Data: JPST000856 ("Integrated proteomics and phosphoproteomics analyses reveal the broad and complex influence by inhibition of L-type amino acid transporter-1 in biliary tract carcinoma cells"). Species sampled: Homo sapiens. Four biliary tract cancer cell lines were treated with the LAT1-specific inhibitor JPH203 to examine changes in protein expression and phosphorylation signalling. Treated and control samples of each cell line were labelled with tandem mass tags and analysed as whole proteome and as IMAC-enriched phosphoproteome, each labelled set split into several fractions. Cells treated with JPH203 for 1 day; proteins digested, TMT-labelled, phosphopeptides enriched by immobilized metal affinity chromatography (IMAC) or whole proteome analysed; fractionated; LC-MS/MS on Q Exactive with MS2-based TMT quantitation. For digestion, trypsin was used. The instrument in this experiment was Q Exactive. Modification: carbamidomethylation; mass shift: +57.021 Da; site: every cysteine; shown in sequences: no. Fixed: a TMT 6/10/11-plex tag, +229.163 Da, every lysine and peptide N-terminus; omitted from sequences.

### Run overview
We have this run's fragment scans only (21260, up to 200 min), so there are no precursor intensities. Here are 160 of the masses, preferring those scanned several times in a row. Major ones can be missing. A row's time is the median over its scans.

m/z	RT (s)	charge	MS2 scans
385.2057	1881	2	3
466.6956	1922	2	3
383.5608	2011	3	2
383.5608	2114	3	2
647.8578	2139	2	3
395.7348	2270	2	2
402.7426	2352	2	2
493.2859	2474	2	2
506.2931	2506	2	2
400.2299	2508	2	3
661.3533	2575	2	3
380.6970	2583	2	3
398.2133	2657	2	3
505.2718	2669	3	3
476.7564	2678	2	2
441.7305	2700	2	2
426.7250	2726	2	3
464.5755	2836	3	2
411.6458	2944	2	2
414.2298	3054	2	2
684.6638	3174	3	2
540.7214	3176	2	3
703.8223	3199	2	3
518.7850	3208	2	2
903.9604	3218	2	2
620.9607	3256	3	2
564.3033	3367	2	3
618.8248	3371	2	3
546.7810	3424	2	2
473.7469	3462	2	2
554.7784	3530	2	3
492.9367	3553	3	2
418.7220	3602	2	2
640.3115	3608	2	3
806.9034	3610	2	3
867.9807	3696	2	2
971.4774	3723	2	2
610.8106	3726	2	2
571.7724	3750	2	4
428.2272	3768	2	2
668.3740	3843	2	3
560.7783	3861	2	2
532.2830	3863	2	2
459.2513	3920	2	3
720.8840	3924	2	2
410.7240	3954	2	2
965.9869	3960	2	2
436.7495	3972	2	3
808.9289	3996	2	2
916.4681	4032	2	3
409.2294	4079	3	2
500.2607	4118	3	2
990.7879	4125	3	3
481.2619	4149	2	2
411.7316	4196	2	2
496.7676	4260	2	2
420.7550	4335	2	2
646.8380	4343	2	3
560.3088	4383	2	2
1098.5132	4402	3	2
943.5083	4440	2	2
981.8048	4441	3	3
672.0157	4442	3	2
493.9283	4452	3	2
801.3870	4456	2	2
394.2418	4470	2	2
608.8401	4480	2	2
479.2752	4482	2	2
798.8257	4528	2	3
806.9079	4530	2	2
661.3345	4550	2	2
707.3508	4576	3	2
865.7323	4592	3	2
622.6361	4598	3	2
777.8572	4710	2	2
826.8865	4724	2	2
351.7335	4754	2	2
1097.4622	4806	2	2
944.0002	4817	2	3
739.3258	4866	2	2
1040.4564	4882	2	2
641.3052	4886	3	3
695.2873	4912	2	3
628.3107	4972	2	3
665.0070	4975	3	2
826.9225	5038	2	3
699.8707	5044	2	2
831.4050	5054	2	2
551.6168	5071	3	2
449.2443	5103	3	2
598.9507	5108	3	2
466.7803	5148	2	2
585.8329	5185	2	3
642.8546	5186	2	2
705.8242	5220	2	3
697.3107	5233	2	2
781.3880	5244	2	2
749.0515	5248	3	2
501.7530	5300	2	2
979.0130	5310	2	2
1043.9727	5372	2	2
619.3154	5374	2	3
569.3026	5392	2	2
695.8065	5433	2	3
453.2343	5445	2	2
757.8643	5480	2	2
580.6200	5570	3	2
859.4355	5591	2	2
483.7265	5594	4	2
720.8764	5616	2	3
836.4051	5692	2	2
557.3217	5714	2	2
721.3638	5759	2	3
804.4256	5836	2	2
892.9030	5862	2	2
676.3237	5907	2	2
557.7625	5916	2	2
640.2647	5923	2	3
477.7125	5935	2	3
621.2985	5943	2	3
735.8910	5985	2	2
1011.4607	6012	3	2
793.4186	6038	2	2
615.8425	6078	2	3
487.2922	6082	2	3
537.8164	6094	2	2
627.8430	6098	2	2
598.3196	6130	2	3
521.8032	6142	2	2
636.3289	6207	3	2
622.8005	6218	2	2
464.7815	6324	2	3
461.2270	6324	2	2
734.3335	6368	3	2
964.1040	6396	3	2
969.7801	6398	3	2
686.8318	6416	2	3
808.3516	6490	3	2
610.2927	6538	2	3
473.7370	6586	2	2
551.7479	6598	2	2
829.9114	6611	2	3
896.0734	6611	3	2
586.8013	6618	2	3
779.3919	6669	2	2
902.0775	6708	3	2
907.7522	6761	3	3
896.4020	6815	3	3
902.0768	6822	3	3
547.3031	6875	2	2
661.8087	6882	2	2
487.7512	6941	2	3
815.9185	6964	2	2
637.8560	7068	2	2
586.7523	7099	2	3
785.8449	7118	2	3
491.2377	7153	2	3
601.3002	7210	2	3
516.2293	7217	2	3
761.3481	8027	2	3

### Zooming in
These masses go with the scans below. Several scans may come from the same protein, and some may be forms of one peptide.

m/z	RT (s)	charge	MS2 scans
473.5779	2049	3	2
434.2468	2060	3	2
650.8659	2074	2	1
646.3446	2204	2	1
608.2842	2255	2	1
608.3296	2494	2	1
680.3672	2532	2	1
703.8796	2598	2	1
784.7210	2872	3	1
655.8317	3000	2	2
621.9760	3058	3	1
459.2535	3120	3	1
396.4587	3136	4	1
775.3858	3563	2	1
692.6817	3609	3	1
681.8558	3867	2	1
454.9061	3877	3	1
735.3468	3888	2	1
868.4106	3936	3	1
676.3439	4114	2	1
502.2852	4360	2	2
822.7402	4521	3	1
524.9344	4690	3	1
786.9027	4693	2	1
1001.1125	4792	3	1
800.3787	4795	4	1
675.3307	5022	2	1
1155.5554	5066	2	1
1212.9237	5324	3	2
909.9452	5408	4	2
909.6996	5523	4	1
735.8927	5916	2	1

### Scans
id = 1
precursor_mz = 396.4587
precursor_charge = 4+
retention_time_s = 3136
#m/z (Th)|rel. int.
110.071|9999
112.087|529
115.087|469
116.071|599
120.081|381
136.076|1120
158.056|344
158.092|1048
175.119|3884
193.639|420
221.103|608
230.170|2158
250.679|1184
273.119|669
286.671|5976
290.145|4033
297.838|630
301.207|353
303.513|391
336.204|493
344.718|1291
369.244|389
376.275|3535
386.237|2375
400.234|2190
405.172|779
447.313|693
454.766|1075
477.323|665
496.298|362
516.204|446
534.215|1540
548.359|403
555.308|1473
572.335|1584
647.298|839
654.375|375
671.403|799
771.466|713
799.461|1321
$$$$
Peak assignments:
175.12: y1+
290.15: y2+
405.17: y3+
534.22: y4+
647.30: y5+
193.64: b1++
572.34: b3+
286.67: b3++
671.40: b4+
336.20: b4++
799.46: b5+
400.23: b5++
158.09: y1-NH3+
273.12: y2-NH3+
516.20: y4-H2O+
555.31: b3-NH3+
654.38: b4-NH3+
771.47: a5+
110.07: Imm-H
112.09: Imm-R-NH3
230.17: whole tag
Peptide: RADVQHLEDDR - 99%

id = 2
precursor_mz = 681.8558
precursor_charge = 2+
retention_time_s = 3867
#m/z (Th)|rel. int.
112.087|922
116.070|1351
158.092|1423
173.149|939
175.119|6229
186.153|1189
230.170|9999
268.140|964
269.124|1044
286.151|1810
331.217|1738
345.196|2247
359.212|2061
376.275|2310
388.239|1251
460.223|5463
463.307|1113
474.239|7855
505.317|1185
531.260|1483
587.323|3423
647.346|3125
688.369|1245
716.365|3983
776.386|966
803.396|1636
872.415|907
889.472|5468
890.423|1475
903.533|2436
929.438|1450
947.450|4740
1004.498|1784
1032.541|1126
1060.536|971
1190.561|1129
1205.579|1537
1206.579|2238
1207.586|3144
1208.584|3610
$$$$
Peak assignments:
175.12: y1+
647.35: y6+
776.39: y7+
889.47: y8+
1004.50: y9+
359.21: b1+
474.24: b2+
587.32: b3+
716.37: b4+
803.40: b5+
890.42: b6+
947.45: b7+
1060.54: b8+
158.09: y1-NH3+
286.15: y2-NH3+
872.42: b6-H2O+
929.44: b7-H2O+
331.22: a1+
688.37: a4+
1032.54: a8+
112.09: Imm-R-NH3
230.17: whole tag
Peptide: EDLESSGLQR - 99%

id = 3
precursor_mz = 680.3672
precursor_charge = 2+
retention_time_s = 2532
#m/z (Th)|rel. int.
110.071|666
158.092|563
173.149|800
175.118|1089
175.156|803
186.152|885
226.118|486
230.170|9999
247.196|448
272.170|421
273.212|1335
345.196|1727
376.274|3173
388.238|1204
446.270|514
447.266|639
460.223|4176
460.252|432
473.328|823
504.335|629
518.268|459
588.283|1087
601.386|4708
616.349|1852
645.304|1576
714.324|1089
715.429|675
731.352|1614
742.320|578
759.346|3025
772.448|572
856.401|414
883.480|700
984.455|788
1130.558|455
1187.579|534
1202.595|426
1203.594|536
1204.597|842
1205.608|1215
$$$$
Peak assignments:
376.27: y1+
504.34: y2+
601.39: y3+
715.43: y4+
772.45: y5+
345.20: b1+
460.22: b2+
588.28: b3+
645.30: b4+
759.35: b5+
856.40: b6+
984.46: b7+
883.48: y6-NH3+
742.32: b5-NH3+
731.35: a5+
226.12: int. PQ
230.17: whole tag
Peptide: DDQGNPQK - 99%

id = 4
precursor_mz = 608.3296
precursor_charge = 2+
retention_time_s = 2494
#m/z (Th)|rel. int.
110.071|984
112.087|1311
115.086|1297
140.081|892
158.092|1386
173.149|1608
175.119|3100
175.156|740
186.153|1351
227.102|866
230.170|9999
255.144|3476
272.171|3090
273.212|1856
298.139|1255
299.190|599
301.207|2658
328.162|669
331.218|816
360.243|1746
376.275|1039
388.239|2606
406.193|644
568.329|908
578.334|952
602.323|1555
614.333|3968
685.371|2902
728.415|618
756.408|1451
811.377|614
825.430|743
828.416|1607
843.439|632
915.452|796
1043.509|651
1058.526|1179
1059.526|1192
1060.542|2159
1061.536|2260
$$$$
Peak assignments:
175.12: y1+
272.17: y2+
602.32: y6+
828.42: y8+
915.45: y9+
301.21: b1+
388.24: b2+
614.33: b4+
685.37: b5+
756.41: b6+
843.44: b7+
158.09: y1-NH3+
255.14: y2-NH3+
825.43: b7-H2O+
273.21: a1+
360.24: a2+
728.42: a6+
227.10: int. PE
298.14: int. PEA
112.09: Imm-R-NH3
230.17: whole tag
Peptide: ASPEAASTPR - 99%

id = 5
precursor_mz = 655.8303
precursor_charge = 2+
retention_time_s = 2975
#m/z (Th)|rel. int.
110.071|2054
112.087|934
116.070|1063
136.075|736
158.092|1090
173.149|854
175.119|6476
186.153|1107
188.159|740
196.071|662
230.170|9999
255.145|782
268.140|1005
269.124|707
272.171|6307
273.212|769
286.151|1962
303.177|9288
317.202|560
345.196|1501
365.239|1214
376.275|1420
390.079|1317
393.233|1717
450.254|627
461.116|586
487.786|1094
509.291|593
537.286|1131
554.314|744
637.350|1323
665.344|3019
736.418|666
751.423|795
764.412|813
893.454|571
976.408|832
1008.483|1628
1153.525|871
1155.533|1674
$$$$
Peak assignments:
175.12: y1+
303.18: y2+
393.23: b1+
450.25: b2+
537.29: b3+
665.34: b4+
764.41: b5+
893.45: b6+
1008.48: b7+
158.09: y1-NH3+
286.15: y2-NH3+
365.24: a1+
509.29: a3+
637.35: a4+
736.42: a5+
112.09: Imm-R-NH3
136.08: Imm-Y
230.17: whole tag
Peptide: YGSQVEDQR - 99%

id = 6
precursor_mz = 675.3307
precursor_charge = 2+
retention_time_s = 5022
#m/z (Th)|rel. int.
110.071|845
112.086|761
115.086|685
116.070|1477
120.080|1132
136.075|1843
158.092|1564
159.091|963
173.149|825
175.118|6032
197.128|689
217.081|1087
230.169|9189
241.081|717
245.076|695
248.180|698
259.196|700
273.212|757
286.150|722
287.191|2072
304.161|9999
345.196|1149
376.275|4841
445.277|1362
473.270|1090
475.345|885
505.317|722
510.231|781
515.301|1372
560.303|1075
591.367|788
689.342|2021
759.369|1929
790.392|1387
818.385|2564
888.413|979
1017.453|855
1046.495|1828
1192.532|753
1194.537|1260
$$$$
Peak assignments:
175.12: y1+
304.16: y2+
287.19: b1+
473.27: b2+
560.30: b3+
689.34: b4+
818.39: b5+
1046.50: b7+
158.09: y1-NH3+
286.15: y2-H2O+
259.20: a1+
445.28: a2+
790.39: a5+
217.08: int. SE
245.08: int. DE
112.09: Imm-R-NH3
159.09: Imm-W
230.17: whole tag
Peptide: GWSEELDER - 99%

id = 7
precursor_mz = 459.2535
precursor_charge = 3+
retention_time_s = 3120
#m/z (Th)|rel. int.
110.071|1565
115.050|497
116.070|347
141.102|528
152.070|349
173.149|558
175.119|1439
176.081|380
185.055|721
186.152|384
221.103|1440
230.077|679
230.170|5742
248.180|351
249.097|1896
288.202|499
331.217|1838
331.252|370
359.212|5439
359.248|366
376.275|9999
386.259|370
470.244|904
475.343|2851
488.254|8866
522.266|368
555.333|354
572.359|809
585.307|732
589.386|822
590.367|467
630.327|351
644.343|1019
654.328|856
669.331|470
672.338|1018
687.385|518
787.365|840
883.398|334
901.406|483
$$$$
Peak assignments:
376.28: y1+
475.34: y2+
589.39: y3+
359.21: b1+
488.25: b2+
585.31: b3+
672.34: b4+
787.37: b5+
901.41: b6+
359.25: y1-NH3+
572.36: y3-NH3+
687.39: y4-NH3+
470.24: b2-H2O+
654.33: b4-H2O+
883.40: b6-H2O+
331.22: a1+
644.34: a4+
230.08: int. N(deam)N
230.17: whole tag
Peptide: EEPSN(deam)NVK - 95%

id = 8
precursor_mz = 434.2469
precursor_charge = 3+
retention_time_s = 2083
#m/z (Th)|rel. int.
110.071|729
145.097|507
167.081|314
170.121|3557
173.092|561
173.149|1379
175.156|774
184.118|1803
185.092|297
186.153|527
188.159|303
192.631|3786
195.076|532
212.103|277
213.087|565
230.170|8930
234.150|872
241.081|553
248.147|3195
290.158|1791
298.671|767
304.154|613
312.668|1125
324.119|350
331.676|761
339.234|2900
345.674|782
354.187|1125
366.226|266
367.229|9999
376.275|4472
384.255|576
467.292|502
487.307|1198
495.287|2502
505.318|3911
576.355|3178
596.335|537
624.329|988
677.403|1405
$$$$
Peak assignments:
376.28: y1+
505.32: y2+
576.36: y3+
677.40: y4+
367.23: b1+
184.12: b1++
495.29: b2+
248.15: b2++
624.33: b3+
312.67: b3++
487.31: y2-H2O+
304.15: b3-NH3++
354.19: b4-H2O++
339.23: a1+
467.29: a2+
596.34: a3+
145.10: int. TA-CO
173.09: int. TA
110.07: Imm-H
230.17: whole tag
Peptide: HQETAEK - 99%

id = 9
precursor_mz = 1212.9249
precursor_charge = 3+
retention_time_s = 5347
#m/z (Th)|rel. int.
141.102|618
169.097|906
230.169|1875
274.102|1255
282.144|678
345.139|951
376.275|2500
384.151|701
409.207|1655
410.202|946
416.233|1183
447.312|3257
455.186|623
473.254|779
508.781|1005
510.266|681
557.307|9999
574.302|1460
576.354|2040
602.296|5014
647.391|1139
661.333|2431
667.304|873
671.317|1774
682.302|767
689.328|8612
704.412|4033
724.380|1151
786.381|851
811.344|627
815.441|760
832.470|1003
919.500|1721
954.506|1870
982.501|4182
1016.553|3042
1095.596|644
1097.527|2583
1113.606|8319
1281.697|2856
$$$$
Peak assignments:
376.28: y1+
447.31: y2+
576.35: y3+
647.39: y4+
704.41: y5+
832.47: y6+
919.50: y7+
1016.55: y8+
508.78: y8++
1113.61: y9+
557.31: y9++
1281.70: y11+
416.23: b2+
473.25: b3+
602.30: b4+
689.33: b5+
786.38: b6+
982.50: b8+
1097.53: b9+
815.44: y6-NH3+
1095.60: y9-H2O+
671.32: b5-H2O+
574.30: a4+
661.33: a5+
954.51: a8+
141.10: int. PA-CO
169.10: int. PA
274.10: int. GES
282.14: int. SPP
345.14: int. ATGD
409.21: int. PPVN(deam)
410.20: int. PPSQ
230.17: whole tag
Peptide: GEGESPPVN(deam)GTDEAAGATGDAIEPAPPSQGAEAK - 98%

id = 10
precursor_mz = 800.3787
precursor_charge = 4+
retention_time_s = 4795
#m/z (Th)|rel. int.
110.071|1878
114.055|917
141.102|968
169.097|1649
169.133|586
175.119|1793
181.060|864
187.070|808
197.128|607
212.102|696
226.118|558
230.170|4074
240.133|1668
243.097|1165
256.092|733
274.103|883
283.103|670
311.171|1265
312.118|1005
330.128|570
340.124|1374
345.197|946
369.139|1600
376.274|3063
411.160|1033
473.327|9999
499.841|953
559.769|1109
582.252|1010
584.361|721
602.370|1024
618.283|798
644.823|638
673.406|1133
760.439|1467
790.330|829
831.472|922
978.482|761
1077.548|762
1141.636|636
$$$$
Peak assignments:
175.12: y1+
618.28: y6+
790.33: y8+
559.77: b7++
644.82: b9++
110.07: Imm-H
230.17: whole tag
Peptide: FPDREEN(deam)AVHSTEPVVQENGDEAGEGR - 40% or FPDREENAVHSTEPVVQENGDEAGEGR via the M+1 peak - 15%
Either deamidation, or the instrument picked a heavier isotope.

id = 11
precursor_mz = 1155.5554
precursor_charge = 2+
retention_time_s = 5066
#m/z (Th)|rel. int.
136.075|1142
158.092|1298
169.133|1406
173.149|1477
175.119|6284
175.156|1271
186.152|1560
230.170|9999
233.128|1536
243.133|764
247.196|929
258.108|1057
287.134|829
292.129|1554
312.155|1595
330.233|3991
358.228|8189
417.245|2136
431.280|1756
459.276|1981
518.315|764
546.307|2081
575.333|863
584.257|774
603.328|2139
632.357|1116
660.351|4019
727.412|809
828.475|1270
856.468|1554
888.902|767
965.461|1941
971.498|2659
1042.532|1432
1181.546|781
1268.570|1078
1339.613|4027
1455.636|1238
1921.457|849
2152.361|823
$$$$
Peak assignments:
175.12: y1+
417.25: y3+
965.46: y7+
1181.55: y9+
1268.57: y10+
1339.61: y11+
358.23: b1+
459.28: b2+
546.31: b3+
603.33: b4+
660.35: b5+
856.47: b7+
971.50: b8+
1042.53: b9+
158.09: y1-NH3+
287.13: y2-NH3+
330.23: a1+
431.28: a2+
518.32: a3+
575.33: a4+
632.36: a5+
828.48: a7+
243.13: int. EL
258.11: int. QE
292.13: int. YQ
312.16: int. PVD
136.08: Imm-Y
230.17: whole tag
Peptide: QTSGGPVDASSEYQQELER - 99%

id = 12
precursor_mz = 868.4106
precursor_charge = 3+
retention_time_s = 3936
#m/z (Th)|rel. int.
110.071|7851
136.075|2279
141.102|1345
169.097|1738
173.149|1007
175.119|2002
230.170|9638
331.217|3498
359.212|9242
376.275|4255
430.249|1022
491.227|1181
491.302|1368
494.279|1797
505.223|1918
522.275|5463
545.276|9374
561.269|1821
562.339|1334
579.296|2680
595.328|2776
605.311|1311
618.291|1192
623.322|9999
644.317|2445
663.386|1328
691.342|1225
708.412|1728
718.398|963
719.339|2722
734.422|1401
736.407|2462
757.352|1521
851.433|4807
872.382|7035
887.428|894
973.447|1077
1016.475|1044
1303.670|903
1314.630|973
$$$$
Peak assignments:
376.28: y1+
491.30: y2+
562.34: y3+
663.39: y4+
734.42: y5+
1303.67: y11+
359.21: b1+
430.25: b2+
545.28: b3+
757.35: b5+
872.38: b6+
505.22: b7++
331.22: a1+
110.07: Imm-H
136.08: Imm-Y
230.17: whole tag
Peptide: EADPDDHYQPGEGTQATADK - 99%

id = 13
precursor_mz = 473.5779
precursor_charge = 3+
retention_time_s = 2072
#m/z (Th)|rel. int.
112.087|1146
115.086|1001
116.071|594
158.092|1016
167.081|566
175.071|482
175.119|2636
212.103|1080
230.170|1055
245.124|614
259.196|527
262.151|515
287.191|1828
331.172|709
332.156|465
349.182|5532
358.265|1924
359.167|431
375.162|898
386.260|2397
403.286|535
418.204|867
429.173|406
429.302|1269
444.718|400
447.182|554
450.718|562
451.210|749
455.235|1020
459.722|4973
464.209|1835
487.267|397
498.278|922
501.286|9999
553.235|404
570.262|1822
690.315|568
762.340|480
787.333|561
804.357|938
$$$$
Peak assignments:
175.12: y1+
262.15: y2+
349.18: y3+
464.21: y4+
459.72: y8++
287.19: b1+
386.26: b2+
501.29: b3+
158.09: y1-NH3+
245.12: y2-NH3+
331.17: y3-H2O+
332.16: y3-NH3+
447.18: y4-NH3+
690.32: y6-NH3+
804.36: y7-NH3+
450.72: y8-H2O++
451.21: y8-NH3++
259.20: a1+
358.27: a2+
175.07: int. SS
212.10: int. PN
359.17: int. SRN(deam)
455.24: int. PNSR
570.26: int. PNSRN(deam)
112.09: Imm-R-NH3
230.17: whole tag
Peptide: GVDPNSRN(deam)SSR - 99%

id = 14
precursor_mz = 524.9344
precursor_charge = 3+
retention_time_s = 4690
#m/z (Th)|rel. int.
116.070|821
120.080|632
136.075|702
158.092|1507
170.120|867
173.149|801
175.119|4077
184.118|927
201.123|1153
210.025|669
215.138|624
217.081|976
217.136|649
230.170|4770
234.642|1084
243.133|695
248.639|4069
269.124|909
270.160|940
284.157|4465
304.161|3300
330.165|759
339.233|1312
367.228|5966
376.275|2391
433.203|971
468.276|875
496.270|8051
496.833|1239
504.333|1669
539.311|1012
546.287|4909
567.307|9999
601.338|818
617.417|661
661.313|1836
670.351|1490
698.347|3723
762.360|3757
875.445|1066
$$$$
Peak assignments:
175.12: y1+
304.16: y2+
433.20: y3+
546.29: y4+
661.31: y5+
762.36: y6+
875.45: y7+
367.23: b1+
184.12: b1++
496.27: b2+
248.64: b2++
567.31: b3+
284.16: b3++
698.35: b4+
158.09: y1-NH3+
339.23: a1+
468.28: a2+
539.31: a3+
670.35: a4+
215.14: int. IT
217.08: int. TD
243.13: int. LE
330.17: int. ITD
230.17: whole tag
Peptide: HEAMITDLEER - 99%

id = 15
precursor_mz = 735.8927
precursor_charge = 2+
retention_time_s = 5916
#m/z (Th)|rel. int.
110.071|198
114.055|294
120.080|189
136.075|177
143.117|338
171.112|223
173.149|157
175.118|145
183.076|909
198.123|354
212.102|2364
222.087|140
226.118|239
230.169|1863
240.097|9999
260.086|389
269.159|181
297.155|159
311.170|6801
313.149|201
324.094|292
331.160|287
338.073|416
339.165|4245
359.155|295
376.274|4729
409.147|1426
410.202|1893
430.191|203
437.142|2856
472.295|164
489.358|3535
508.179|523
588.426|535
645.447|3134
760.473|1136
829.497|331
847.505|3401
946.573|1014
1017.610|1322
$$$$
Peak assignments: none made
Peptide: no reliable match

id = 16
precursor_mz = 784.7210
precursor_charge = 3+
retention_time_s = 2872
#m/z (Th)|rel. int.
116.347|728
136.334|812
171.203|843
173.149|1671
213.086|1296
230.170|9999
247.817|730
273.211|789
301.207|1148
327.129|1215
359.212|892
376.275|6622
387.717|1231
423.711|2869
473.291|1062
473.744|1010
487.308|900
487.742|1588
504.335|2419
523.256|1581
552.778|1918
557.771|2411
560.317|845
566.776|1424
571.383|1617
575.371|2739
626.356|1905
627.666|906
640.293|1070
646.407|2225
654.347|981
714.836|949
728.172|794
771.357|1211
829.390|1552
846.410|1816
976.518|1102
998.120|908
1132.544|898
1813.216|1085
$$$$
Peak assignments:
376.28: y1+
504.34: y2+
575.37: y3+
646.41: y4+
976.52: y7+
359.21: b1+
846.41: b5+
423.71: b5++
487.74: b6++
523.26: b7++
1132.54: b8+
566.78: b8++
640.29: b9++
487.31: y2-NH3+
829.39: b5-NH3+
557.77: b8-H2O++
213.09: int. PD
327.13: int. PDN
230.17: whole tag
Peptide: ERN(deam)TDQASM(ox)PDNTAAQK - 95%

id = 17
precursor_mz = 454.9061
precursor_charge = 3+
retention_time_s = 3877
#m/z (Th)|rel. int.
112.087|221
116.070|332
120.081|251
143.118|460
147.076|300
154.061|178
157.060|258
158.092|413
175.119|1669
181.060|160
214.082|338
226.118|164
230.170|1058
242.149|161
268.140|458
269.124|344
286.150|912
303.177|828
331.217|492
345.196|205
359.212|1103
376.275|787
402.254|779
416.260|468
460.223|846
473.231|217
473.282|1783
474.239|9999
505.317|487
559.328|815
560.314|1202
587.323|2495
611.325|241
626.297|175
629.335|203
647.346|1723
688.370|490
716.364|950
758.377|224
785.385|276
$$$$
The same neutral mass as scan 2, at another charge and at about the same time. Shared peaks include that scan's b1+, b2+, b3+, b4+, y1+ and y6+.
Peak assignments:
175.12: y1+
303.18: y2+
416.26: y3+
473.28: y4+
560.31: y5+
647.35: y6+
359.21: b1+
474.24: b2+
587.32: b3+
716.36: b4+
158.09: y1-NH3+
286.15: y2-NH3+
629.34: y6-H2O+
758.38: y7-H2O+
785.39: b5-H2O+
331.22: a1+
559.33: a3+
688.37: a4+
242.15: int. LQ
112.09: Imm-R-NH3
230.17: whole tag
Peptide: EDLESSGLQR - 99%

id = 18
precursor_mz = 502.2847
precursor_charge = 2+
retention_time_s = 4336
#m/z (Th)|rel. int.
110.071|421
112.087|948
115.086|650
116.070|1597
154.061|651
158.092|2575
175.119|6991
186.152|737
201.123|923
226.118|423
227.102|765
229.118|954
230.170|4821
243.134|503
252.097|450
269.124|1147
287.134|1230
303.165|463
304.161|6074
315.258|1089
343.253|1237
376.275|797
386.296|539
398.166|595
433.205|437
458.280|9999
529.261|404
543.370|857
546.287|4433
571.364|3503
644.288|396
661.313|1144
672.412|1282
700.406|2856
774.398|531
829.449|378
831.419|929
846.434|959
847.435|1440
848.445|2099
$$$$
Peak assignments: none made
Peptide: none found

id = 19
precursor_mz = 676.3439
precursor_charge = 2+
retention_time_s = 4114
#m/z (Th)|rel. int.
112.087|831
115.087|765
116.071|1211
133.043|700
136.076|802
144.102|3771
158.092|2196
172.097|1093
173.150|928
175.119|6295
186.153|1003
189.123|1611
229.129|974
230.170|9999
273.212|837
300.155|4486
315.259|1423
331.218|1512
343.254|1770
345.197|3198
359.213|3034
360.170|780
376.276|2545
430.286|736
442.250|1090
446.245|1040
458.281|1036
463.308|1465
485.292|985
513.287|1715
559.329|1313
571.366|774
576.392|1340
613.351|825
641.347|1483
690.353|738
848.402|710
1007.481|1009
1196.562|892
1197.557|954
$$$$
Peak assignments:
175.12: y1+
1007.48: y8+
345.20: b1+
446.25: b2+
559.33: b3+
848.40: b5+
158.09: y1-NH3+
112.09: Imm-R-NH3
133.04: Imm-C(cam)
230.17: whole tag
Peptide: DTICEESLR - 90%

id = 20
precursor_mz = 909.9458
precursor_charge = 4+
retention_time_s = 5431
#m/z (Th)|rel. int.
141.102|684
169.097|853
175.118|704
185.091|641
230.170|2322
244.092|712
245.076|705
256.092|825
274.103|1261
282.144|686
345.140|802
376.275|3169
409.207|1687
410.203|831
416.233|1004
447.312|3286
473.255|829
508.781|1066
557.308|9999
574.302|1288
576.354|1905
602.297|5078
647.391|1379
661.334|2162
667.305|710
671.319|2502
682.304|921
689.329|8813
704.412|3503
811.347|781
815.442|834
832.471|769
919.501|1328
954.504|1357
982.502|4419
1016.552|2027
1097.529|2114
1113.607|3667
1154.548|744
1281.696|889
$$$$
The same neutral mass as scan 9, in a different charge state. Recurring here: scan 9's y5+, y6+, y7+, y8+, y8++, y9+, y9++ and y11+.
Peak assignments:
376.28: y1+
447.31: y2+
576.35: y3+
647.39: y4+
704.41: y5+
832.47: y6+
919.50: y7+
1016.55: y8+
508.78: y8++
1113.61: y9+
557.31: y9++
1281.70: y11+
416.23: b2+
473.26: b3+
602.30: b4+
689.33: b5+
982.50: b8+
1097.53: b9+
1154.55: b10+
815.44: y6-NH3+
671.32: b5-H2O+
574.30: a4+
661.33: a5+
954.50: a8+
141.10: int. PA-CO
169.10: int. PA
185.09: int. SP
244.09: int. GDA
245.08: int. DE
256.09: int. GES-H2O
274.10: int. GES
282.14: int. SPP
345.14: int. ATGD
409.21: int. PPVN(deam)
410.20: int. PPSQ
230.17: whole tag
Peptide: GEGESPPVN(deam)GTDEAAGATGDAIEPAPPSQGAEAK - 98%

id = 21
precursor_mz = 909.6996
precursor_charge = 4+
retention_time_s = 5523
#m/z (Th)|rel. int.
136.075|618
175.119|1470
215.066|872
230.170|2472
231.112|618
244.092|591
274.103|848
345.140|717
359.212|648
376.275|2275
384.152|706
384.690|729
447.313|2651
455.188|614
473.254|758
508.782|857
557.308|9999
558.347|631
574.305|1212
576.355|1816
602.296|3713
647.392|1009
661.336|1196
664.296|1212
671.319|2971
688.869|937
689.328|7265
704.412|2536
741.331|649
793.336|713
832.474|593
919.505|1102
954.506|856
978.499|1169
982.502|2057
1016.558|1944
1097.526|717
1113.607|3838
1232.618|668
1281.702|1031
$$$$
Relative to scan 9, the neutral mass is about 0.98 Da lighter. The peaks in common include that scan's y5+, y6+, y7+, y8+, y8++, y9+, y9++ and y11+.
Peak assignments:
376.28: y1+
447.31: y2+
576.36: y3+
647.39: y4+
704.41: y5+
832.47: y6+
919.51: y7+
1016.56: y8+
508.78: y8++
1113.61: y9+
557.31: y9++
1281.70: y11+
473.25: b3+
602.30: b4+
689.33: b5+
982.50: b8+
558.35: y3-H2O+
671.32: b5-H2O+
574.31: a4+
661.34: a5+
954.51: a8+
244.09: int. GDA
274.10: int. GES
345.14: int. ATGD
230.17: whole tag
Peptide: GEGESPPVNGTDEAAGATGDAIEPAPPSQGAEAK - 90%

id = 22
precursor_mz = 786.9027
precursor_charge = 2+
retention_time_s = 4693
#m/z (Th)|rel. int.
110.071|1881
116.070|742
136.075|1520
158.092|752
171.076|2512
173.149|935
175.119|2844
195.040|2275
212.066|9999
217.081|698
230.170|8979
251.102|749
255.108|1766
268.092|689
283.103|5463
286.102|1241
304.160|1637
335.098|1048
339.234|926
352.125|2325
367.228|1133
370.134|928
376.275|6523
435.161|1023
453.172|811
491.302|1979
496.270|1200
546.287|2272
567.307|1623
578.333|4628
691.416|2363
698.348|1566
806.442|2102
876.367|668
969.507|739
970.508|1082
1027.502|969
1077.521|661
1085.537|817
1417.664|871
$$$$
Same neutral mass as scan 14, in a different charge state and at about the same time. Shared peaks include that scan's b1+, b2+, b3+, b4+, y1+, y2+ and y4+.
Peak assignments:
175.12: y1+
304.16: y2+
546.29: y4+
1077.52: y9+
367.23: b1+
496.27: b2+
567.31: b3+
698.35: b4+
1027.50: b7+
158.09: y1-NH3+
339.23: a1+
110.07: Imm-H
230.17: whole tag
Peptide: HEAMITDLEER - 90%

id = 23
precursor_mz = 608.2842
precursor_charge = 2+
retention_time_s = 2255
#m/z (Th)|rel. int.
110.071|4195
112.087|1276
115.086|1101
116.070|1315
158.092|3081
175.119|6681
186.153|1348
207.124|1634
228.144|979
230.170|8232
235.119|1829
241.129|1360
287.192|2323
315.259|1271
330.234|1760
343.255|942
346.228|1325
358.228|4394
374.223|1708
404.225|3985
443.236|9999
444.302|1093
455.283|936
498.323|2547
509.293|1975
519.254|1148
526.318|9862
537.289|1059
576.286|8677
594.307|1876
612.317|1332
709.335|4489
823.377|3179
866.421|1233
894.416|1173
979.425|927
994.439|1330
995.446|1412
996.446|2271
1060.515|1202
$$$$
Peak assignments:
175.12: y1+
287.19: b1+
374.22: b2+
537.29: b3+
594.31: b4+
709.34: b5+
823.38: b7+
894.42: b8+
158.09: y1-NH3+
443.24: y5-CH4SO+
346.23: a2+
509.29: a3+
866.42: a8+
576.29: precursor-CH4SO++
112.09: Imm-R-NH3
230.17: whole tag
Peptide: GSYGN(deam)GGAM(ox)R - 98%

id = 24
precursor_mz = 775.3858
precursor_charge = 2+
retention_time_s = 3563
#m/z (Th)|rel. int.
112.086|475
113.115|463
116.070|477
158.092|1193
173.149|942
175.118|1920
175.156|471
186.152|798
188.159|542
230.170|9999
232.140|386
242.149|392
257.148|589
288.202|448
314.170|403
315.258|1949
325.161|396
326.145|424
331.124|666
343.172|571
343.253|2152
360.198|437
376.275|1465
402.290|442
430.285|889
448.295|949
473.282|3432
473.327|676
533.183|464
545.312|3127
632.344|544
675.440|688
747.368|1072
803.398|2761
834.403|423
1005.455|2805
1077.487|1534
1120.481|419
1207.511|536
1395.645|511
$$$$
Peak assignments:
175.12: y1+
232.14: y2+
360.20: y3+
473.28: y4+
803.40: y7+
1005.46: y9+
1120.48: y10+
1207.51: y11+
343.25: b1+
430.29: b2+
545.31: b3+
632.34: b4+
747.37: b5+
834.40: b6+
1077.49: b8+
158.09: y1-NH3+
343.17: y3-NH3+
315.26: a1+
402.29: a2+
242.15: int. IQ
331.12: int. DSQ
112.09: Imm-R-NH3
230.17: whole tag
Peptide: LSN(deam)SDSQDIQGR - 99%

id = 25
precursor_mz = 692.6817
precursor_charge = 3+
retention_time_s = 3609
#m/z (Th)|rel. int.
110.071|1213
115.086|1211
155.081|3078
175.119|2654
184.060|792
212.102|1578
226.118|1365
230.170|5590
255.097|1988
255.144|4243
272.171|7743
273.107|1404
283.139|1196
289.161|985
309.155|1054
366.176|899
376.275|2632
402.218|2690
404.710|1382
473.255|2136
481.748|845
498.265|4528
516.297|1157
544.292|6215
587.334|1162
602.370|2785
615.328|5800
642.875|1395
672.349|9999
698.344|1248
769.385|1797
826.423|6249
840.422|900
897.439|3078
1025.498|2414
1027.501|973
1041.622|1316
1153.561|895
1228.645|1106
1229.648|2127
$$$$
Peak assignments:
175.12: y1+
272.17: y2+
498.27: y4+
698.34: y6+
769.39: y7+
840.42: y8+
897.44: y9+
1025.50: y11+
1153.56: y13+
402.22: b2+
473.26: b3+
544.29: b4+
615.33: b5+
672.35: b6+
826.42: b8+
255.14: y2-NH3+
516.30: a4+
587.33: a5+
155.08: int. GP
212.10: int. GPG
226.12: int. AGP
283.14: int. AGPG
309.16: int. GPGP
230.17: whole tag
Peptide: GDAAAGPGPGAGAGAAAEPEPR - 99%

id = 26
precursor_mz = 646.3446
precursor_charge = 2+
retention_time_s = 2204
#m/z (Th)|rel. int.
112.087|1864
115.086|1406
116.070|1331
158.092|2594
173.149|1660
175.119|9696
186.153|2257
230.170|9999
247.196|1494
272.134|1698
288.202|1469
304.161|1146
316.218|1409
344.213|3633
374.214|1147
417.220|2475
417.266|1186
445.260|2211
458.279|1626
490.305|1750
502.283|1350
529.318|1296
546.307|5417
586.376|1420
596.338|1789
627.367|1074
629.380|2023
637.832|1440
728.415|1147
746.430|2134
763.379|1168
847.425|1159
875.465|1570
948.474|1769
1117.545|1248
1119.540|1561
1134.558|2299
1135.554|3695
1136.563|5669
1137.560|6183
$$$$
Peak assignments:
175.12: y1+
417.22: y3+
847.43: y7+
948.47: y8+
344.21: b1+
445.26: b2+
546.31: b3+
746.43: b5+
875.47: b6+
158.09: y1-NH3+
272.13: y2-NH3+
627.37: b4-H2O+
728.42: b5-H2O+
316.22: a1+
417.27: a2+
637.83: precursor-NH3++
112.09: Imm-R-NH3
230.17: whole tag
Peptide: NTTVTEQNR - 99%

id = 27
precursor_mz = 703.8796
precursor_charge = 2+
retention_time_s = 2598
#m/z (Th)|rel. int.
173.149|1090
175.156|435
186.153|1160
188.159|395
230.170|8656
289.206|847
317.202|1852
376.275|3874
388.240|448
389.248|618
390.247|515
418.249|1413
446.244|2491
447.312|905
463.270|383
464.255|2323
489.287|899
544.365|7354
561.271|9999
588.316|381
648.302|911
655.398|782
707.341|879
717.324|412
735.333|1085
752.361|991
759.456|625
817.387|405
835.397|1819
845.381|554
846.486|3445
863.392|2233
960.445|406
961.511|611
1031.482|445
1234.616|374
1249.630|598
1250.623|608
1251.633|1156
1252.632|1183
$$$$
Peak assignments:
376.28: y1+
447.31: y2+
544.37: y3+
759.46: y5+
846.49: y6+
961.51: y7+
317.20: b1+
446.24: b2+
561.27: b3+
648.30: b4+
735.33: b5+
863.39: b6+
960.45: b7+
1031.48: b8+
655.40: y4-NH3+
717.32: b5-H2O+
845.38: b6-H2O+
289.21: a1+
418.25: a2+
707.34: a5+
835.40: a6+
230.17: whole tag
Peptide: SEN(deam)SSQPAK - 99%

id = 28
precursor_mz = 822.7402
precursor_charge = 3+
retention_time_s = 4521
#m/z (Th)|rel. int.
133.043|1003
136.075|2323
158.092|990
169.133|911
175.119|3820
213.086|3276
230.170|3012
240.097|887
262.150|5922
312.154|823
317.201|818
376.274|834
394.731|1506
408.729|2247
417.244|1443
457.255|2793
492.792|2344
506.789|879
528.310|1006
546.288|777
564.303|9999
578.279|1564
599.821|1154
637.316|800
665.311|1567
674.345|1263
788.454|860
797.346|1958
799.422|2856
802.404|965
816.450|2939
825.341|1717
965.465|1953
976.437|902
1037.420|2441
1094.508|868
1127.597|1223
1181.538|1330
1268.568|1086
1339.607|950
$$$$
Relative to scan 11, this peptide measures about 156.10 Da heavier. The peaks in common include that scan's y1+, y3+, y7+, y9+, y10+ and y11+. Shifted by that mass: scan 11's b5+ to 816.45 (b6+ here), b8+ to 1127.60 (b9+ here).
Peak assignments:
175.12: y1+
417.24: y3+
546.29: y4+
674.35: y5+
802.40: y6+
965.47: y7+
1094.51: y8+
1181.54: y9+
1268.57: y10+
1339.61: y11+
816.45: b6+
408.73: b6++
457.26: b7++
506.79: b8++
1127.60: b9+
564.30: b9++
599.82: b10++
158.09: y1-NH3+
799.42: b6-NH3+
788.45: a6+
312.15: int. PVD
136.08: Imm-Y
230.17: whole tag
Peptide: RQTSGGPVDASSEYQQELER - 99%

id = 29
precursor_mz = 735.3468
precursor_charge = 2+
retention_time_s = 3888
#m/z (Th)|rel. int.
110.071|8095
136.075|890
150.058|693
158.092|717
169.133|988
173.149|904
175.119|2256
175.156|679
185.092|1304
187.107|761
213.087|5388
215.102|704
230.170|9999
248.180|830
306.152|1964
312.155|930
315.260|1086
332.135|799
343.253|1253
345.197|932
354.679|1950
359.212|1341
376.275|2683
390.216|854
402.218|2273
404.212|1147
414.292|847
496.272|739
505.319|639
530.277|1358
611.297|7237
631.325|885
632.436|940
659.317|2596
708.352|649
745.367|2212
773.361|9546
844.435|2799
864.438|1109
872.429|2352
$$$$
Peak assignments:
150.06: y1+
402.22: b2+
530.28: b3+
659.32: b4+
773.36: b5+
872.43: b6+
631.33: a4+
745.37: a5+
844.44: a6+
185.09: int. PD-CO
187.11: int. DV-CO
213.09: int. PD
215.10: int. DV
312.16: int. PDV
110.07: Imm-H
230.17: whole tag
Peptide: GDQENVHPDVM - 99%

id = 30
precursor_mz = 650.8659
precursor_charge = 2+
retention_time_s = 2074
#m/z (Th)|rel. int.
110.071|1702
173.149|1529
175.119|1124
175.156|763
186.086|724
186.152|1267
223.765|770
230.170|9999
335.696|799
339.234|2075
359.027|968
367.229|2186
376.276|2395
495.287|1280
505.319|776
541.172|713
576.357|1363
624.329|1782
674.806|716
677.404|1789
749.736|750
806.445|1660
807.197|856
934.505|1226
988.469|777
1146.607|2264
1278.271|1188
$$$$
Same neutral mass as scan 8, at another charge and at about the same time. Recurring here: scan 8's b1+, b2+, b3+, y1+, y2+, y3+ and y4+.
Peak assignments:
376.28: y1+
505.32: y2+
576.36: y3+
677.40: y4+
806.45: y5+
934.51: y6+
367.23: b1+
495.29: b2+
624.33: b3+
339.23: a1+
110.07: Imm-H
230.17: whole tag
Peptide: HQETAEK - 99%

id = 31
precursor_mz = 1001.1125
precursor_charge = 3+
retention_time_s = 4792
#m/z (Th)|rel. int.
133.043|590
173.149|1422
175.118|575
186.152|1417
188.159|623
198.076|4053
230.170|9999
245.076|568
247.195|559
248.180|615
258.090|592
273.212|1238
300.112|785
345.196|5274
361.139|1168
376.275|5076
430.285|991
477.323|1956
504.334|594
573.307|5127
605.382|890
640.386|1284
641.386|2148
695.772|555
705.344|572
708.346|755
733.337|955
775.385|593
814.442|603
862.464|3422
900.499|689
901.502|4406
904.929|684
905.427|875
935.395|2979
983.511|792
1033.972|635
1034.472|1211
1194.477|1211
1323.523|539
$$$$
Peak assignments:
376.28: y1+
504.33: y2+
605.38: y3+
862.46: y5+
775.39: y10++
1033.97: y15++
345.20: b1+
573.31: b3+
733.34: b4+
935.40: b6+
1194.48: b9+
1323.52: b10+
430.29: a2+
705.34: a4+
245.08: int. DE
258.09: int. PC
133.04: Imm-C(cam)
230.17: whole tag
1034.47: y15++ 13C
Peptide: DLDCSDGSDEEECRIEPCTQK - 99%

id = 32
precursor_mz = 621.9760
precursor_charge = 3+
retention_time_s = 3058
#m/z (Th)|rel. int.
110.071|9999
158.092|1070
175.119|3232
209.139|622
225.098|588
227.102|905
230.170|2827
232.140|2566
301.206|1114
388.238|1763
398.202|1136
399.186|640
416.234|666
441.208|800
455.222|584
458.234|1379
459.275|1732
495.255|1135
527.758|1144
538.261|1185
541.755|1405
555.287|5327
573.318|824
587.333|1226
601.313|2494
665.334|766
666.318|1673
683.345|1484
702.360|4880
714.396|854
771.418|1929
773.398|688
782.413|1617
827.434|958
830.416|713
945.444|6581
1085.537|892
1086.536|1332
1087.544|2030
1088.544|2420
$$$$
Peak assignments:
175.12: y1+
232.14: y2+
458.23: y4+
555.29: y5+
683.35: y6+
782.41: y7+
301.21: b1+
388.24: b2+
459.28: b3+
587.33: b4+
702.36: b5+
773.40: b6+
830.42: b7+
945.44: b8+
541.76: b9++
158.09: y1-NH3+
441.21: y4-NH3+
538.26: y5-NH3+
665.33: y6-H2O+
666.32: y6-NH3+
227.10: int. PE
110.07: Imm-H
230.17: whole tag
Peptide: ASAQDAGDHVQPPEGR - 99%

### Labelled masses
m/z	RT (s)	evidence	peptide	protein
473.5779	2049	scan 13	GVDPNSRN(deam)SSR	JPT1
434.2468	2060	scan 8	HQETAEK	FSTL1
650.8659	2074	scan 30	HQETAEK	FSTL1
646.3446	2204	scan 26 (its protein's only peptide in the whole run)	NTTVTEQNR	CLEC16A (rests on one peptide)
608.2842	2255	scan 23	GSYGN(deam)GGAM(ox)R	ADPRS
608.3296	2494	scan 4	ASPEAASTPR	PML
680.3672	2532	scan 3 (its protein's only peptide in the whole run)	DDQGNPQK	NOL8 (rests on one peptide)
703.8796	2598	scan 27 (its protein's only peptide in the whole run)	SEN(deam)SSQPAK	NOP2 (rests on one peptide)
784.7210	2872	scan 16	ERN(deam)TDQASM(ox)PDNTAAQK	MYH9 (or a close relative)
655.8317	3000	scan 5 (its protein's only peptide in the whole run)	YGSQVEDQR	IGF1R (rests on one peptide)
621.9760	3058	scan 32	ASAQDAGDHVQPPEGR	PINX1
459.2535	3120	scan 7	EEPSN(deam)NVK	KPNB1
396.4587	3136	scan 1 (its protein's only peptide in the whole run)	RADVQHLEDDR	CEP55 (rests on one peptide)
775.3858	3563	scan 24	LSN(deam)SDSQDIQGR	TRAFD1
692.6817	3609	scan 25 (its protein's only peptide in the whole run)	GDAAAGPGPGAGAGAAAEPEPR	NXN (rests on one peptide)
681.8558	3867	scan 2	EDLESSGLQR	JPT1
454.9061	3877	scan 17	EDLESSGLQR	JPT1
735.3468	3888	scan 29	GDQENVHPDVM	KPNB1
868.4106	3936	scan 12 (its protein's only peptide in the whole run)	EADPDDHYQPGEGTQATADK	ITPR1 (rests on one peptide)
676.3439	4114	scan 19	DTICEESLR	KNL1
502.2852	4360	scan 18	no label	-
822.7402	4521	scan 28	RQTSGGPVDASSEYQQELER	ATP5PF
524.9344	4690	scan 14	HEAMITDLEER	MYH9
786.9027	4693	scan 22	HEAMITDLEER	MYH9
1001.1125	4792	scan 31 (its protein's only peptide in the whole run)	DLDCSDGSDEEECRIEPCTQK	CD320 (rests on one peptide)
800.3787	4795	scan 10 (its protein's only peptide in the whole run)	FPDREEN(deam)AVHSTEPVVQENGDEAGEGR (only a guess)	HDLBP, if the peptide is right (rests on one peptide)
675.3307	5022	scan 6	GWSEELDER	ARHGAP12
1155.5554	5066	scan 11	QTSGGPVDASSEYQQELER	ATP5PF
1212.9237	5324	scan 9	GEGESPPVN(deam)GTDEAAGATGDAIEPAPPSQGAEAK	MARCKSL1
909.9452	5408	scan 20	GEGESPPVN(deam)GTDEAAGATGDAIEPAPPSQGAEAK	MARCKSL1
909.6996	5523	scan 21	GEGESPPVNGTDEAAGATGDAIEPAPPSQGAEAK	MARCKSL1
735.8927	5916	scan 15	no label	-

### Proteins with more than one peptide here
- Scans 2, 13 and 17: 2 peptides of Jupiter microtubule associated homolog 1 (JPT1, Q9UK76). These scans cover residues 9-19 and 75-84 of its 154 residues.
- Scans 7 and 29: 2 peptides of Importin subunit beta-1 (KPNB1, Q14974). These scans cover residues 184-191 and 778-788 of its 876 residues.
- Scans 11 and 28: 2 peptides of ATP synthase peripheral stalk subunit F6, mitochondrial (ATP5PF, P18859). These scans cover residues 54-73 of its 108 residues.
- Scans 14, 16 and 22: 2 peptides of Myosin-9 (MYH9, P35579). These scans cover residues 357-373 and 1025-1035 of its 1960 residues. 1 of the peptides could also come from a close relative.